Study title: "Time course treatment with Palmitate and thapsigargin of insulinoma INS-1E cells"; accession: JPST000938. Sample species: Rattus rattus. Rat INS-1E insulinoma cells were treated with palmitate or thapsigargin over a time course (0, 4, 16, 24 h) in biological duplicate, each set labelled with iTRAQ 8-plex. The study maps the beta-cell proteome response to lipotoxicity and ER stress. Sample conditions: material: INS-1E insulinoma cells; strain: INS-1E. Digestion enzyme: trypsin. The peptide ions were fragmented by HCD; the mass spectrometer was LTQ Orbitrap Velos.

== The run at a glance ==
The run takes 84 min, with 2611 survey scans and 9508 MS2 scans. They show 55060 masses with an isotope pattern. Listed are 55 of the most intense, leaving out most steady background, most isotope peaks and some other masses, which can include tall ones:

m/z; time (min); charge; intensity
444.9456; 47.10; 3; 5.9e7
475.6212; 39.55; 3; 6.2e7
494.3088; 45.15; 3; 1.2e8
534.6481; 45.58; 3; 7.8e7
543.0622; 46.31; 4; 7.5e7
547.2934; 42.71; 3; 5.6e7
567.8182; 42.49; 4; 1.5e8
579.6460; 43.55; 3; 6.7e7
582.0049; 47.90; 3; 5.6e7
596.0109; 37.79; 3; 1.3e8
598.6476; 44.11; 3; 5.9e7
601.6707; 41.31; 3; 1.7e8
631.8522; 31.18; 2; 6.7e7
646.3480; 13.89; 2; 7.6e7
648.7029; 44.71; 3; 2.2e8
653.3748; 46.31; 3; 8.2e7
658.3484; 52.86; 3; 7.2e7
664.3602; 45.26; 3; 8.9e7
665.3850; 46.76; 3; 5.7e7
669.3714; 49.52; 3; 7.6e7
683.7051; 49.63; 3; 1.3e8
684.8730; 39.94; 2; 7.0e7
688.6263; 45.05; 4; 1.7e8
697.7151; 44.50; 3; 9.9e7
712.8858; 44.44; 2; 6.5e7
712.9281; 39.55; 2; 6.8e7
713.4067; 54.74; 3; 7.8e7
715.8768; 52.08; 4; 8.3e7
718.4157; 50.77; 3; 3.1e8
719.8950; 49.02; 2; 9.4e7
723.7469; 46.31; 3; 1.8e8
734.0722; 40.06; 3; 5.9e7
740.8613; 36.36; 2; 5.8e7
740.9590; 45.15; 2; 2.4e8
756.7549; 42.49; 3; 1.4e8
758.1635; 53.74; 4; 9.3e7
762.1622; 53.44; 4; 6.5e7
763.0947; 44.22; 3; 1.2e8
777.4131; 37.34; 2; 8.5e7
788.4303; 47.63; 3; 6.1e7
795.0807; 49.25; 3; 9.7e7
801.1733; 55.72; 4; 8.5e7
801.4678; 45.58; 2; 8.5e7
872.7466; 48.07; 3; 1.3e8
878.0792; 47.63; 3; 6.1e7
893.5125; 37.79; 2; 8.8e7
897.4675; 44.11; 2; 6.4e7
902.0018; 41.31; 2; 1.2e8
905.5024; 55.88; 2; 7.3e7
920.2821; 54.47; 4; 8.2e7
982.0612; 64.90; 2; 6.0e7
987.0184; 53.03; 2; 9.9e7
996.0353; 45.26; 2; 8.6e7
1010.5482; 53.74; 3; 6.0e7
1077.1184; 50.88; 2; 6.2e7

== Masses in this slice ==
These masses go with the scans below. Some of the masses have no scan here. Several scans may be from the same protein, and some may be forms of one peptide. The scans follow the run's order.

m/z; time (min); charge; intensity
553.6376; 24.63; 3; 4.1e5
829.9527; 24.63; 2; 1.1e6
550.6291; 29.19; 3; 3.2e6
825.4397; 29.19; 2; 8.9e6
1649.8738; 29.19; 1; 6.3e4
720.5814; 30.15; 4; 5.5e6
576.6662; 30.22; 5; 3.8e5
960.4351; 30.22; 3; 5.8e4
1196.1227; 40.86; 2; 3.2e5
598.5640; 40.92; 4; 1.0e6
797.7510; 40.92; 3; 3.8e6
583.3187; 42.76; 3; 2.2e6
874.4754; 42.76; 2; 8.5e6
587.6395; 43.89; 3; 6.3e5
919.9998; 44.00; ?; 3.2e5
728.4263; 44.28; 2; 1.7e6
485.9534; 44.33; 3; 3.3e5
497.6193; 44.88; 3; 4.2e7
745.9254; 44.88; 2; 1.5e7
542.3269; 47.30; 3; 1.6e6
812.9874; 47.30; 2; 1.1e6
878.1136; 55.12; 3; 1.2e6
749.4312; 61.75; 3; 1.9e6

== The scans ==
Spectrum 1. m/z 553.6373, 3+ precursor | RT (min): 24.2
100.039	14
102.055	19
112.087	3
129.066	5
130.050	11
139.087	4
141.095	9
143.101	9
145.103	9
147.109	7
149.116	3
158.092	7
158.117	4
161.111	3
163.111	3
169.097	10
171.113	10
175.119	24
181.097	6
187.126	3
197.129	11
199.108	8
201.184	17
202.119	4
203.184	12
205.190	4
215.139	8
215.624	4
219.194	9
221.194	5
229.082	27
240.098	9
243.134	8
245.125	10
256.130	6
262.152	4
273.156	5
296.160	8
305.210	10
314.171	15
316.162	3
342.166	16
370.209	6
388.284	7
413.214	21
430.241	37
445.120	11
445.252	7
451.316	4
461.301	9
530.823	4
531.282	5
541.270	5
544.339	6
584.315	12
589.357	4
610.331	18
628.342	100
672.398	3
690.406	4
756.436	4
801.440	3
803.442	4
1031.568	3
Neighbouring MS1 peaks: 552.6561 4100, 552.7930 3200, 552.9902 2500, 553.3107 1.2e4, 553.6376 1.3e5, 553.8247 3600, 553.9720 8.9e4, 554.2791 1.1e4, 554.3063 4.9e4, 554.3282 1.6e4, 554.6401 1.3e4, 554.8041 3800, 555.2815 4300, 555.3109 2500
Identified fragments: y_1+ +R 175.119; y_2+ +S 262.152; y_4+ +PA 430.241; y_4++ 215.624; y_6+ +PT 628.342; y_7++ +K[+304.2054] 530.823; b_1+ +[+42.0106]-G 100.039; b_2+ +E 229.082; b_3+ +I 342.166; b_6+ +EQK[+304.2054] 1031.568; y_1-NH3+ 158.092; y_2-NH3+ 245.125; y_3-NH3+ 316.162; y_4-NH3+ 413.214; y_6-H2O+ 610.331; a_3+ 314.171; internal PA 169.097; internal PT-CO 171.113; internal PT-H2O 181.097; internal PT 199.108; internal EI-CO 215.139; internal EI 243.134; internal PAS 256.130; internal PTP 296.160; internal EQK[+304.2054]-H2O 672.398; internal EQK[+304.2054] 690.406; imm. E 102.055; imm. R-NH3 112.087; whole tag 305.210
Top hit: [+42.0106]-GEIEQK[+304.2054]PTPASR - 99%
Source protein: FERM, ARHGEF and pleckstrin domain-containing protein 1 (Farp1, F1LYQ8, Rattus norvegicus)

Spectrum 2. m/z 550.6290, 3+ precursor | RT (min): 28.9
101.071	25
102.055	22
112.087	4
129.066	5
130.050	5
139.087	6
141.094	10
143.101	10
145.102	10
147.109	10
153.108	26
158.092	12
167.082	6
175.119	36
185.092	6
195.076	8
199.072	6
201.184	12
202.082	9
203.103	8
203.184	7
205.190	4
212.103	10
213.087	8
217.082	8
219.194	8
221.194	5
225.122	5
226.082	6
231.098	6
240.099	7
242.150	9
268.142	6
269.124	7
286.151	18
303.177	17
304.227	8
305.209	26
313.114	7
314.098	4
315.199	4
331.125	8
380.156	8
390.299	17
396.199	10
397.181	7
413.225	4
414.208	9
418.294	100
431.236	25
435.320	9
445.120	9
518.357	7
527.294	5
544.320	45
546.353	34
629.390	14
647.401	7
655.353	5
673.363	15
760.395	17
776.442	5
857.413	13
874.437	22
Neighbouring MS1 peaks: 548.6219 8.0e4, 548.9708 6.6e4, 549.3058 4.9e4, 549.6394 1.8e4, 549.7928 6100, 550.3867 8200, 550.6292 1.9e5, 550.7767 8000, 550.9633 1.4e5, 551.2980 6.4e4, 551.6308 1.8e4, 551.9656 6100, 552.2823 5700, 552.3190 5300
Identified fragments: y_1+ +R 175.119; y_2+ +Q 303.177; y_3+ +Q 431.236; y_4+ +L 544.320; y_5+ +E 673.363; y_6+ +S 760.395; y_7+ +N 874.437; b_1+ +[+304.2054]-L 418.294; b_2+ +Q 546.353; b_3+ +T 647.401; b_4+ +E 776.442; y_1-NH3+ 158.092; y_2-NH3+ 286.151; y_3-H2O+ 413.225; y_3-NH3+ 414.208; y_4-NH3+ 527.294; y_5-H2O+ 655.353; y_7-NH3+ 857.413; b_3-H2O+ 629.390; a_1+ 390.299; a_2+ 518.357; internal SE-H2O 199.072; internal NS 202.082; internal TE-CO 203.103; internal TE-H2O 213.087; internal SE 217.082; internal TE 231.098; internal LQ 242.150; internal ENS-H2O 313.114; internal ENS 331.125; imm. Q 101.071; imm. E 102.055; imm. R-NH3 112.087; whole tag 305.209
Top hit: [+304.2054]-LQTENSELQQR - 99%
Source protein: General vesicular transport factor p115 (Uso1, P41542, Rattus norvegicus)

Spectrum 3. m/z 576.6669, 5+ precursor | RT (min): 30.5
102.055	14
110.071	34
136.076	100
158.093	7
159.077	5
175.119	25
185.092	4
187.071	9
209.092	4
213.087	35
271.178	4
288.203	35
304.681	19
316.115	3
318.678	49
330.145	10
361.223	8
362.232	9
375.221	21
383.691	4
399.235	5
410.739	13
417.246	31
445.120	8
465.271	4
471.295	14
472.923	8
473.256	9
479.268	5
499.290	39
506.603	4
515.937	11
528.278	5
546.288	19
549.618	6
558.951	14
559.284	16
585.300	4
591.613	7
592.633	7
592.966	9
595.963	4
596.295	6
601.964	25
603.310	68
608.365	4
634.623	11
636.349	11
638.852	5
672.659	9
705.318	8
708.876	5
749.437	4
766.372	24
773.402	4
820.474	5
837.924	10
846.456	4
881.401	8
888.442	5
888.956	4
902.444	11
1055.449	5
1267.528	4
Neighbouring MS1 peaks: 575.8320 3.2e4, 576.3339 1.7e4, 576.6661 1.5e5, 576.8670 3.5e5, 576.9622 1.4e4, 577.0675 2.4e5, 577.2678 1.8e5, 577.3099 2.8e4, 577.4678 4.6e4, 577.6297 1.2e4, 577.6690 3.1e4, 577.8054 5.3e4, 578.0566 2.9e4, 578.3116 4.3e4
Identified fragments: y_1+ +R 175.119; y_2+ +L 288.203; y_3+ +E 417.246; y_4+ +E 546.288; y_5+ +G 603.310; y_6+ +Y 766.372; y_6++ 383.691; y_7+ +D 881.401; b_1+ +[+304.2054]-G 362.232; b_2+ +H 499.290; b_3+ +H 636.349; b_3++ 318.678; b_4+ +L 749.437; b_4++ 375.221; b_5+ +A 820.474; b_5++ 410.739; b_6++ +H 479.268; b_8++ +YR 638.852; b_12+++ 591.613; b_13+++ +E 634.623; b_15+++ +PD 705.318; y_1-NH3+ 158.093; y_2-NH3+ 271.178; y_3-H2O+ 399.235; y_4-H2O+ 528.278; y_5-H2O+ 585.300; b_10-H3PO4++ 708.876; b_11-H3PO4++ 773.402; b_12-H3PO4++ 837.924; b_13-H3PO4++ 902.444; a_2+ 471.295; internal GE-CO 159.077; internal PD-CO 185.092; internal GE 187.071; internal PD 213.087; internal GEE 316.115; imm. E 102.055; imm. H 110.071; imm. Y 136.076
Top hit: [+304.2054]-GHHLAHYRAS[+79.9663]EEEPDYGEELR - 95%
Source protein: Secretogranin-1 (Chgb, O35314, Rattus norvegicus)

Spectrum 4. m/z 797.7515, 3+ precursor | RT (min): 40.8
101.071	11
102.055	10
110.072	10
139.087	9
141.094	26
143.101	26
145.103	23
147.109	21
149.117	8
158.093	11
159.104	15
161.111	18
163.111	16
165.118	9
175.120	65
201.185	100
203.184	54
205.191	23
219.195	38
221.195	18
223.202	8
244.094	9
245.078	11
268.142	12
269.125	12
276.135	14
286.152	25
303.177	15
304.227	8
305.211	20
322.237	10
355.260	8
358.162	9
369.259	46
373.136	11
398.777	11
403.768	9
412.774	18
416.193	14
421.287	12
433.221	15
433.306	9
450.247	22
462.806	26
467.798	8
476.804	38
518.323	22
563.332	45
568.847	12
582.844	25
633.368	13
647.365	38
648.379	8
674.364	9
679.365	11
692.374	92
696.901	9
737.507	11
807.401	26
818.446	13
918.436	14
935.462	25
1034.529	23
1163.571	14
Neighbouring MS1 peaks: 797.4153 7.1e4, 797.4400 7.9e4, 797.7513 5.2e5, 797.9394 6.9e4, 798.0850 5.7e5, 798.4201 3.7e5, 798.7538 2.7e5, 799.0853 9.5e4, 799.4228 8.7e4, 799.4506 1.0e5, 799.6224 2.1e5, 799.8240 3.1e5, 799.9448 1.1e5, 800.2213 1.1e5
Identified fragments: y_1+ +R 175.120; y_2+ +Q 303.177; y_3+ +F 450.247; y_4+ +L 563.332; y_5+ +E 692.374; y_6+ +D 807.401; y_7+ +Q 935.462; y_8+ +V 1034.529; y_9+ +E 1163.571; b_1+ +[+304.2054]-K[+304.2054] 737.507; b_1++ 369.259; b_2++ +S 412.774; b_3++ +Q 476.804; b_6++ +M[+15.9949]EE 679.365; y_1-NH3+ 158.093; y_2-NH3+ 286.152; y_3-NH3+ 433.221; y_5-H2O+ 674.364; y_7-NH3+ 918.436; b_2-H2O++ 403.768; b_3-H2O++ 467.798; internal QD 244.094; internal DE 245.078; internal FQ 276.135; internal EEV 358.162; internal QDE 373.136; imm. Q 101.071; imm. E 102.055; whole tag 305.211
Top hit: [+304.2054]-K[+304.2054]SQM[+15.9949]EEVQDELFQR - 99%
Source protein: Epidermal growth factor receptor kinase substrate 8 (Eps8, F1M3L7, Rattus norvegicus)

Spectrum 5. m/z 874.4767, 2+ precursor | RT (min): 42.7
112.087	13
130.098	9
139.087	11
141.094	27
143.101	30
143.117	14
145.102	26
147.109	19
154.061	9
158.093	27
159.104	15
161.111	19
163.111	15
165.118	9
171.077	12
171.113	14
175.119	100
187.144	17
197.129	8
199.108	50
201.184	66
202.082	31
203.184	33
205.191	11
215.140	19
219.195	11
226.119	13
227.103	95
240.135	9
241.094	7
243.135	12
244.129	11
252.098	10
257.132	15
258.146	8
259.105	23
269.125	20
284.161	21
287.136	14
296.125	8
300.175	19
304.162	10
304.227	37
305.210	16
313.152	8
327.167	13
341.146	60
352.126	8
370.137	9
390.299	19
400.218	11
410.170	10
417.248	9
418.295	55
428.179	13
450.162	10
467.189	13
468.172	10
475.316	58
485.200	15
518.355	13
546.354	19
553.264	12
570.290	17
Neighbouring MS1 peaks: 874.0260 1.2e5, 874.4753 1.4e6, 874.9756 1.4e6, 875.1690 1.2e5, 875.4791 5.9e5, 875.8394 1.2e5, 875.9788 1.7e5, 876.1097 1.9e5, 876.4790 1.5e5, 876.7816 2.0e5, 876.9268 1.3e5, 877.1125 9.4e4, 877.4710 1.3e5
Identified fragments: y_1+ +R 175.119; y_2+ +E 304.162; y_3+ +L 417.248; y_10++ 553.264; b_1+ +[+304.2054]-L 418.295; b_2+ +G 475.316; b_3+ +A 546.354; y_1-NH3+ 158.093; y_2-NH3+ 287.136; y_3-NH3+ 400.218; a_1+ 390.299; a_3+ 518.355; internal GAP 226.119; internal SGI-H2O 240.135; internal NSG-H2O 241.094; internal SGI 258.146; internal NSG 259.105; internal PEN 341.146; internal PENS 428.179; internal PENSG 485.200; imm. R-NH3 112.087; whole tag 305.210
Top hit: [+304.2054]-LGAPENSGISTLER - 99%
Source protein: FERM, ARHGEF and pleckstrin domain-containing protein 1 (Farp1, F1LYQ8, Rattus norvegicus)

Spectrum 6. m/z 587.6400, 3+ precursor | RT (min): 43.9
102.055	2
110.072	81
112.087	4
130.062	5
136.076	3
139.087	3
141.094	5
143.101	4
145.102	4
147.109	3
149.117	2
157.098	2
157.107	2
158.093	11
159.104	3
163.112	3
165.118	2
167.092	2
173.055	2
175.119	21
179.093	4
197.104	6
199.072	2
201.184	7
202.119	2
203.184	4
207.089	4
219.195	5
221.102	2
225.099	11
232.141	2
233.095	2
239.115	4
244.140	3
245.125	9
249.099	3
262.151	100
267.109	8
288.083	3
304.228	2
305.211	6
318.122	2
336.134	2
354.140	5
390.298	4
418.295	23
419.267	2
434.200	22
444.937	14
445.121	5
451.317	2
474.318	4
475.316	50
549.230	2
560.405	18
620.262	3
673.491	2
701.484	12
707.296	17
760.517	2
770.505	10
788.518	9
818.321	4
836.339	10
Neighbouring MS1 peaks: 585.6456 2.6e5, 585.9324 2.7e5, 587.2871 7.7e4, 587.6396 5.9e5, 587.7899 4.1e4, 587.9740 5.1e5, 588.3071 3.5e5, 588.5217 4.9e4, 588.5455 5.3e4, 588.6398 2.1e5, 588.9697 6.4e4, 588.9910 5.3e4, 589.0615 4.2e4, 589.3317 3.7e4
Identified fragments: y_1+ +R 175.119; y_2+ +S 262.151; y_4+ +GD 434.200; y_5+ +D 549.230; y_6+ +A 620.262; y_7+ +S 707.296; y_8+ +E 836.339; b_1+ +[+304.2054]-L 418.295; b_2+ +G 475.316; b_4+ +LL 701.484; b_5+ +S 788.518; y_1-H2O+ 157.107; y_1-NH3+ 158.093; y_2-H2O+ 244.140; y_2-NH3+ 245.125; y_8-H2O+ 818.321; b_5-H2O+ 770.505; a_1+ 390.298; a_3+ 560.405; a_4+ 673.491; a_5+ 760.517; internal DG 173.055; internal SH-CO 197.104; internal SH-H2O 207.089; internal SH 225.099; internal HE-CO 239.115; internal HE-H2O 249.099; internal HE 267.109; internal DGD 288.083; internal SHE-H2O 336.134; internal SHE 354.140; imm. E 102.055; imm. H 110.072; imm. R-NH3 112.087; whole tag 305.211
Top hit: [+304.2054]-LGLLSHESADGDSR - 99%
Source protein: Ankycorbin (Rai14, Q5U312, Rattus norvegicus)

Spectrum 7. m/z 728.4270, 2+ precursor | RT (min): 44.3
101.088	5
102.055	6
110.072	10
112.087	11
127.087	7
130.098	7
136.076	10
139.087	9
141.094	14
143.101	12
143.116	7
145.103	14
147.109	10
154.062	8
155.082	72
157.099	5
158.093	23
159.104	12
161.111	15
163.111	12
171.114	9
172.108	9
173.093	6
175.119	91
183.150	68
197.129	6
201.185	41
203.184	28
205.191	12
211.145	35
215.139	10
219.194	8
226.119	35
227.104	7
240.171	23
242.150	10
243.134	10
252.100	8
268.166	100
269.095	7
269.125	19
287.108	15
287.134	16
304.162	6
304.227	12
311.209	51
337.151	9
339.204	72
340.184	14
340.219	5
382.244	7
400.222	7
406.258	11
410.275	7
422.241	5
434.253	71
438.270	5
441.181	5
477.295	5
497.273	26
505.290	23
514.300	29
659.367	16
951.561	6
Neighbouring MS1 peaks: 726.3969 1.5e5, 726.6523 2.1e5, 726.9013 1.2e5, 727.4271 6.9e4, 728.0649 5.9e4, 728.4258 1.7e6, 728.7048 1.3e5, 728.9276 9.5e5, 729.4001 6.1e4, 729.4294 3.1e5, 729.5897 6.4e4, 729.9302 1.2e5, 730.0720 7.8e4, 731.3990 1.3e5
Identified fragments: y_1+ +R 175.119; y_2+ +E 304.162; y_4+ +PL 514.300; y_9+ 951.561; b_1+ +[+304.2054]-E 434.253; b_2+ +A 505.290; b_4+ +PG 659.367; y_1-NH3+ 158.093; y_2-NH3+ 287.134; y_3-NH3+ 400.222; y_4-NH3+ 497.273; a_1+ 406.258; a_2+ 477.295; internal APG 226.119; internal GLA 242.150; internal PGL 268.166; internal APGL 339.204; internal PLE 340.184; internal PGLAV 438.270; imm. E 102.055; imm. R-NH3 112.087
Top hit: [+304.2054]-EAPGLAVPLER - 99%
Source protein: Ubiquitin carboxyl-terminal hydrolase 42 (Usp42, D3ZU96, Rattus norvegicus)

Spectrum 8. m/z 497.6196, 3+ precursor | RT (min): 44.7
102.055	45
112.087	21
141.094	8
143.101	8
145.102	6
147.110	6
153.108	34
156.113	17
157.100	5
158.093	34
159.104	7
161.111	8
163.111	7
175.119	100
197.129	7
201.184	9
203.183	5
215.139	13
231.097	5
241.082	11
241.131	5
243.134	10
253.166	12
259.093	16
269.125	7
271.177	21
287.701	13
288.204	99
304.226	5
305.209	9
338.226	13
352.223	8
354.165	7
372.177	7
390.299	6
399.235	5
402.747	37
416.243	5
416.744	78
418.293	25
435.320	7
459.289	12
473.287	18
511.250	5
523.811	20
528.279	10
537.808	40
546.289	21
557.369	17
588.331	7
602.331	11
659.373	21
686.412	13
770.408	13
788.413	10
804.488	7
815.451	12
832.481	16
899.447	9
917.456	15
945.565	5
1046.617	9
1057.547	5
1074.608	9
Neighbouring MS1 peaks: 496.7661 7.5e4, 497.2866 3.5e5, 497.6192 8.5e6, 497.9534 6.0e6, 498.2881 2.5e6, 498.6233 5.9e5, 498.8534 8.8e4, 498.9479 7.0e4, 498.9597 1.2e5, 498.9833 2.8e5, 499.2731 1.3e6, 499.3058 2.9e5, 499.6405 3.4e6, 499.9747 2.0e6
Identified fragments: y_1+ +R 175.119; y_2+ +L 288.204; y_4+ +EE 546.289; y_5+ +I 659.373; y_6+ +E 788.413; y_7+ +E 917.456; b_1+ +[+304.2054]-L 418.293; b_2++ +R 287.701; b_3++ +E 352.223; b_4+ +E 832.481; b_4++ 416.744; b_5+ +I 945.565; b_5++ 473.287; b_6+ +E 1074.608; b_6++ 537.808; b_7++ +E 602.331; y_1-NH3+ 158.093; y_2-NH3+ 271.177; y_3-H2O+ 399.235; y_4-H2O+ 528.279; y_6-H2O+ 770.408; y_7-H2O+ 899.447; b_2-NH3+ 557.369; b_3-NH3+ 686.412; b_4-NH3+ 815.451; a_1+ 390.299; a_4+ 804.488; a_6+ 1046.617; internal EI-CO 215.139; internal EE-CO 231.097; internal EE-H2O 241.082; internal EI 243.134; internal EE 259.093; internal EEI-H2O 354.165; internal EEI 372.177; imm. E 102.055; imm. R-NH3 112.087; whole tag 305.209
Top hit: [+304.2054]-LREEIEELR - 99%
Source protein: General vesicular transport factor p115 (Uso1, P41542, Rattus norvegicus)

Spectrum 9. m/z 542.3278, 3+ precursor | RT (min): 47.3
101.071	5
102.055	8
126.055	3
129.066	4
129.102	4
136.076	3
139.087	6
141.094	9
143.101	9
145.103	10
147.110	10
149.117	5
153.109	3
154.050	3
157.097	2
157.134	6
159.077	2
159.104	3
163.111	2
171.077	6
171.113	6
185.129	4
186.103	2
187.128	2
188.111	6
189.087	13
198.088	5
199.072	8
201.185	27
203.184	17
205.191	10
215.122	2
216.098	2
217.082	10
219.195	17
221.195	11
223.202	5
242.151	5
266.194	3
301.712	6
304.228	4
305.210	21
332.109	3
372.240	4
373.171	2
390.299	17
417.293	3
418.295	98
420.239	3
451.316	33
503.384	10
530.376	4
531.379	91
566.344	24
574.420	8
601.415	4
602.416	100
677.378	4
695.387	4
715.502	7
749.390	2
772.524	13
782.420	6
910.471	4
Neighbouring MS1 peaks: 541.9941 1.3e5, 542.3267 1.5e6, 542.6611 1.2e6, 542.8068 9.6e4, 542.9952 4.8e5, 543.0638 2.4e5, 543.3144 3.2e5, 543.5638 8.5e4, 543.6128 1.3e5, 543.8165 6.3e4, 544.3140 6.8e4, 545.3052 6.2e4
Identified fragments: y_1+ +K[+304.2054] 451.316; y_2+ +D 566.344; y_3+ +E 695.387; y_4+ +S 782.420; y_6+ +GA 910.471; b_1+ +[+304.2054]-I 418.295; b_2+ +L 531.379; b_3+ +A 602.416; b_4+ +I 715.502; b_5+ +G 772.524; y_3-H2O+ 677.378; a_1+ 390.299; a_2+ 503.384; a_3+ 574.420; internal GA-CO 101.071; internal GA 129.066; internal LA-CO 157.134; internal AS 159.077; internal IG 171.113; internal LA 185.129; internal SE-CO 189.087; internal GAS-H2O 198.088; internal SE-H2O 199.072; internal GAS 216.098; internal SE 217.082; internal AIG 242.151; internal SED 332.109; imm. E 102.055; whole tag 305.210
Top hit: [+304.2054]-ILAIGASEDK[+304.2054] - 99%
Source protein: Dihydrolipoyllysine-residue acetyltransferase component of pyruvate dehydrogenase complex, mitochondrial (Dlat, P08461, Rattus norvegicus)

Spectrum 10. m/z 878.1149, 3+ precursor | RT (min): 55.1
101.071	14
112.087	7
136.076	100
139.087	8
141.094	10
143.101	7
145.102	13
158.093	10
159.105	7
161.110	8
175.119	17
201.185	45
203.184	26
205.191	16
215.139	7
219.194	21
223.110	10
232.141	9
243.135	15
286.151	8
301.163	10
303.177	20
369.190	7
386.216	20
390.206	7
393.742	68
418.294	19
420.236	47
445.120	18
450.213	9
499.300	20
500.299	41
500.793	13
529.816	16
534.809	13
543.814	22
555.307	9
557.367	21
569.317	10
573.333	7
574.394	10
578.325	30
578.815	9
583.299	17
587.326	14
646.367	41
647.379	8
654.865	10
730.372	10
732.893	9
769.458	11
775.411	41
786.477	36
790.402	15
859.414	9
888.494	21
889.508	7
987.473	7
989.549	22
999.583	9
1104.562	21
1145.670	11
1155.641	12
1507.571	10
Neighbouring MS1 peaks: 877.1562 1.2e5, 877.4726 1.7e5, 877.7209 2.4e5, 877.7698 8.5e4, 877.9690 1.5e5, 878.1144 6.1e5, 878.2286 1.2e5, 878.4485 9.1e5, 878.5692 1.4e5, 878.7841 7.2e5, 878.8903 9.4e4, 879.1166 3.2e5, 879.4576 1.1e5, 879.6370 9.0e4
Identified fragments: y_1+ +R 175.119; y_2+ +G 232.141; y_3+ +A 303.177; y_4+ +M[+15.9949] 450.213; b_1+ +[+304.2054]-L 418.294; b_2+ +R 574.394; b_4+ +PD 786.477; b_4++ 393.742; b_6+ +VN 999.583; b_6++ 500.299; b_7++ +S 543.814; b_8++ +S 587.326; b_10++ +YQ 732.893; b_11++ +D 790.402; y_1-NH3+ 158.093; y_3-NH3+ 286.151; y_4-CH4SO+ 386.216; y_5-CH4SO+ 499.300; y_6-CH4SO+ 646.367; y_7-CH4SO+ 775.411; y_8-CH4SO+ 888.494; y_9-CH4SO+ 989.549; y_10-CH4SO+ 1104.562; b_2-NH3+ 557.367; b_4-NH3+ 769.458; b_7-H2O++ 534.809; b_8-H2O+ 1155.641; b_8-H2O++ 578.325; b_8-NH3++ 578.815; internal TL 215.139; internal LE 243.135; internal RPD 369.190; internal LEF 390.206; imm. Q 101.071; imm. R-NH3 112.087; imm. Y 136.076; b_6++ iso1 500.793; y_6-CH4SO+ iso1 647.379; y_8-CH4SO+ iso1 889.508
Top hit: [+304.2054]-LRPDVNSSYQDTLEFLM[+15.9949]AGR - 99%
Source protein: FERM, ARHGEF and pleckstrin domain-containing protein 1 (Farp1, F1LYQ8, Rattus norvegicus)

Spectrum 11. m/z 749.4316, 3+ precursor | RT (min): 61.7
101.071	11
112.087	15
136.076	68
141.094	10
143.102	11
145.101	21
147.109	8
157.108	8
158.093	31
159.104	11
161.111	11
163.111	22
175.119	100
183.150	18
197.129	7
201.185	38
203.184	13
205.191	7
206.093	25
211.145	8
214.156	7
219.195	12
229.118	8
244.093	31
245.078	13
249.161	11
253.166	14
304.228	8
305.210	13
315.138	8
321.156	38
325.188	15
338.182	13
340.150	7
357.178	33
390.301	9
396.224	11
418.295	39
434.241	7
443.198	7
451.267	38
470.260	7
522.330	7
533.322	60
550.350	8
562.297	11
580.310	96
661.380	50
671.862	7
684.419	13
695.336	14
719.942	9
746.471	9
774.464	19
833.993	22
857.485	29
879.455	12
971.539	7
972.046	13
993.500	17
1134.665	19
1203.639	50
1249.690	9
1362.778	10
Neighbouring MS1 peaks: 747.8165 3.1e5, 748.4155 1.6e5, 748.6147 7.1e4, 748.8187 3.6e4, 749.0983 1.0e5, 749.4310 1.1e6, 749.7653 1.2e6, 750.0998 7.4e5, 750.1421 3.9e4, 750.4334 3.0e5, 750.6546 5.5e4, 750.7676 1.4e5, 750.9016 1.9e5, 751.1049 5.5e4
Identified fragments: y_1+ +R 175.119; y_2+ +Y 338.182; y_3+ +L 451.267; y_4+ +E 580.310; y_5+ +D 695.336; y_7+ +AL 879.455; y_8+ +N 993.500; y_10+ +PI 1203.639; y_14++ 857.485; b_1+ +[+304.2054]-I 418.295; b_2+ +D 533.322; b_3+ +Q 661.380; b_4+ +L 774.464; b_6++ +IR 522.330; b_9++ +PIN 684.419; b_10++ +A 719.942; b_12++ +LD 833.993; y_1-H2O+ 157.108; y_1-NH3+ 158.093; y_2-NH3+ 321.156; y_3-NH3+ 434.241; y_4-H2O+ 562.297; y_11-NH3++ 671.862; a_1+ 390.301; a_4+ 746.471; internal PI-CO 183.150; internal PI 211.145; internal LD 229.118; internal DQ 244.093; internal DE 245.078; internal PIN 325.188; internal DQL 357.178; internal PINA 396.224; internal DQLI 470.260; imm. Q 101.071; imm. R-NH3 112.087; imm. Y 136.076; whole tag 305.210
Top hit: [+304.2054]-IDQLIRPINALDELYR - 99%
Source protein: Phosphatidylinositol 3,4,5-trisphosphate-dependent Rac exchanger 1 protein (Prex1, A0A8I6GLR6, Rattus norvegicus)

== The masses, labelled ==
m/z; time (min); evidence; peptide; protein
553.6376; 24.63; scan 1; [+42.0106]-GEIEQK[+304.2054]PTPASR; Farp1
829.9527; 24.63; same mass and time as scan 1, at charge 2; [+42.0106]-GEIEQK[+304.2054]PTPASR; Farp1
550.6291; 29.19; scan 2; [+304.2054]-LQTENSELQQR; Uso1
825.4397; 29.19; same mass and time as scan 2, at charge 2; [+304.2054]-LQTENSELQQR; Uso1
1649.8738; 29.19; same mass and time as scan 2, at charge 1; [+304.2054]-LQTENSELQQR; Uso1
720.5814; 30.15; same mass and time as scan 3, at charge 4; [+304.2054]-GHHLAHYRAS[+79.9663]EEEPDYGEELR; Chgb
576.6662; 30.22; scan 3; [+304.2054]-GHHLAHYRAS[+79.9663]EEEPDYGEELR; Chgb
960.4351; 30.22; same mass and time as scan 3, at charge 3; [+304.2054]-GHHLAHYRAS[+79.9663]EEEPDYGEELR; Chgb
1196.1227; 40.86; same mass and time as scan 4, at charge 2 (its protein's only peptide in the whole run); [+304.2054]-K[+304.2054]SQM[+15.9949]EEVQDELFQR; Eps8 (rests on one peptide)
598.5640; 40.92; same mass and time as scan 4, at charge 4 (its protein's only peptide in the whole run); [+304.2054]-K[+304.2054]SQM[+15.9949]EEVQDELFQR; Eps8 (rests on one peptide)
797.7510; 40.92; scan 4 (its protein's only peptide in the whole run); [+304.2054]-K[+304.2054]SQM[+15.9949]EEVQDELFQR; Eps8 (rests on one peptide)
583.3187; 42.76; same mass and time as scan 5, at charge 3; [+304.2054]-LGAPENSGISTLER; Farp1
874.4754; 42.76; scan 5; [+304.2054]-LGAPENSGISTLER; Farp1
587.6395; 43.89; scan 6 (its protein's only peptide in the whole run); [+304.2054]-LGLLSHESADGDSR; Rai14 (rests on one peptide)
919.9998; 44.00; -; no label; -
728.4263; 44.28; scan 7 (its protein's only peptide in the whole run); [+304.2054]-EAPGLAVPLER; Usp42 (rests on one peptide)
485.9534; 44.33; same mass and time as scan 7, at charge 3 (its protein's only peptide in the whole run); [+304.2054]-EAPGLAVPLER; Usp42 (rests on one peptide)
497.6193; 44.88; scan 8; [+304.2054]-LREEIEELR; Uso1
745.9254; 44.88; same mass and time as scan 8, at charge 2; [+304.2054]-LREEIEELR; Uso1
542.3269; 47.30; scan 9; [+304.2054]-ILAIGASEDK[+304.2054]; Dlat
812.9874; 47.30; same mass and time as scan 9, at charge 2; [+304.2054]-ILAIGASEDK[+304.2054]; Dlat
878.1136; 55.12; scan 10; [+304.2054]-LRPDVNSSYQDTLEFLM[+15.9949]AGR; Farp1
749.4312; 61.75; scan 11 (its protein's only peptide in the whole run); [+304.2054]-IDQLIRPINALDELYR; Prex1 (rests on one peptide)

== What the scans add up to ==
- Scans 1, 5 and 10: 3 peptides of FERM, ARHGEF and pleckstrin domain-containing protein 1 (Farp1, F1LYQ8, Rattus norvegicus). These scans cover residues 2-27 and 280-299 of its 1049 residues.
- Scans 2 and 8: 2 peptides of General vesicular transport factor p115 (Uso1, P41542, Rattus norvegicus). These scans cover residues 735-743 and 811-821 of its 959 residues.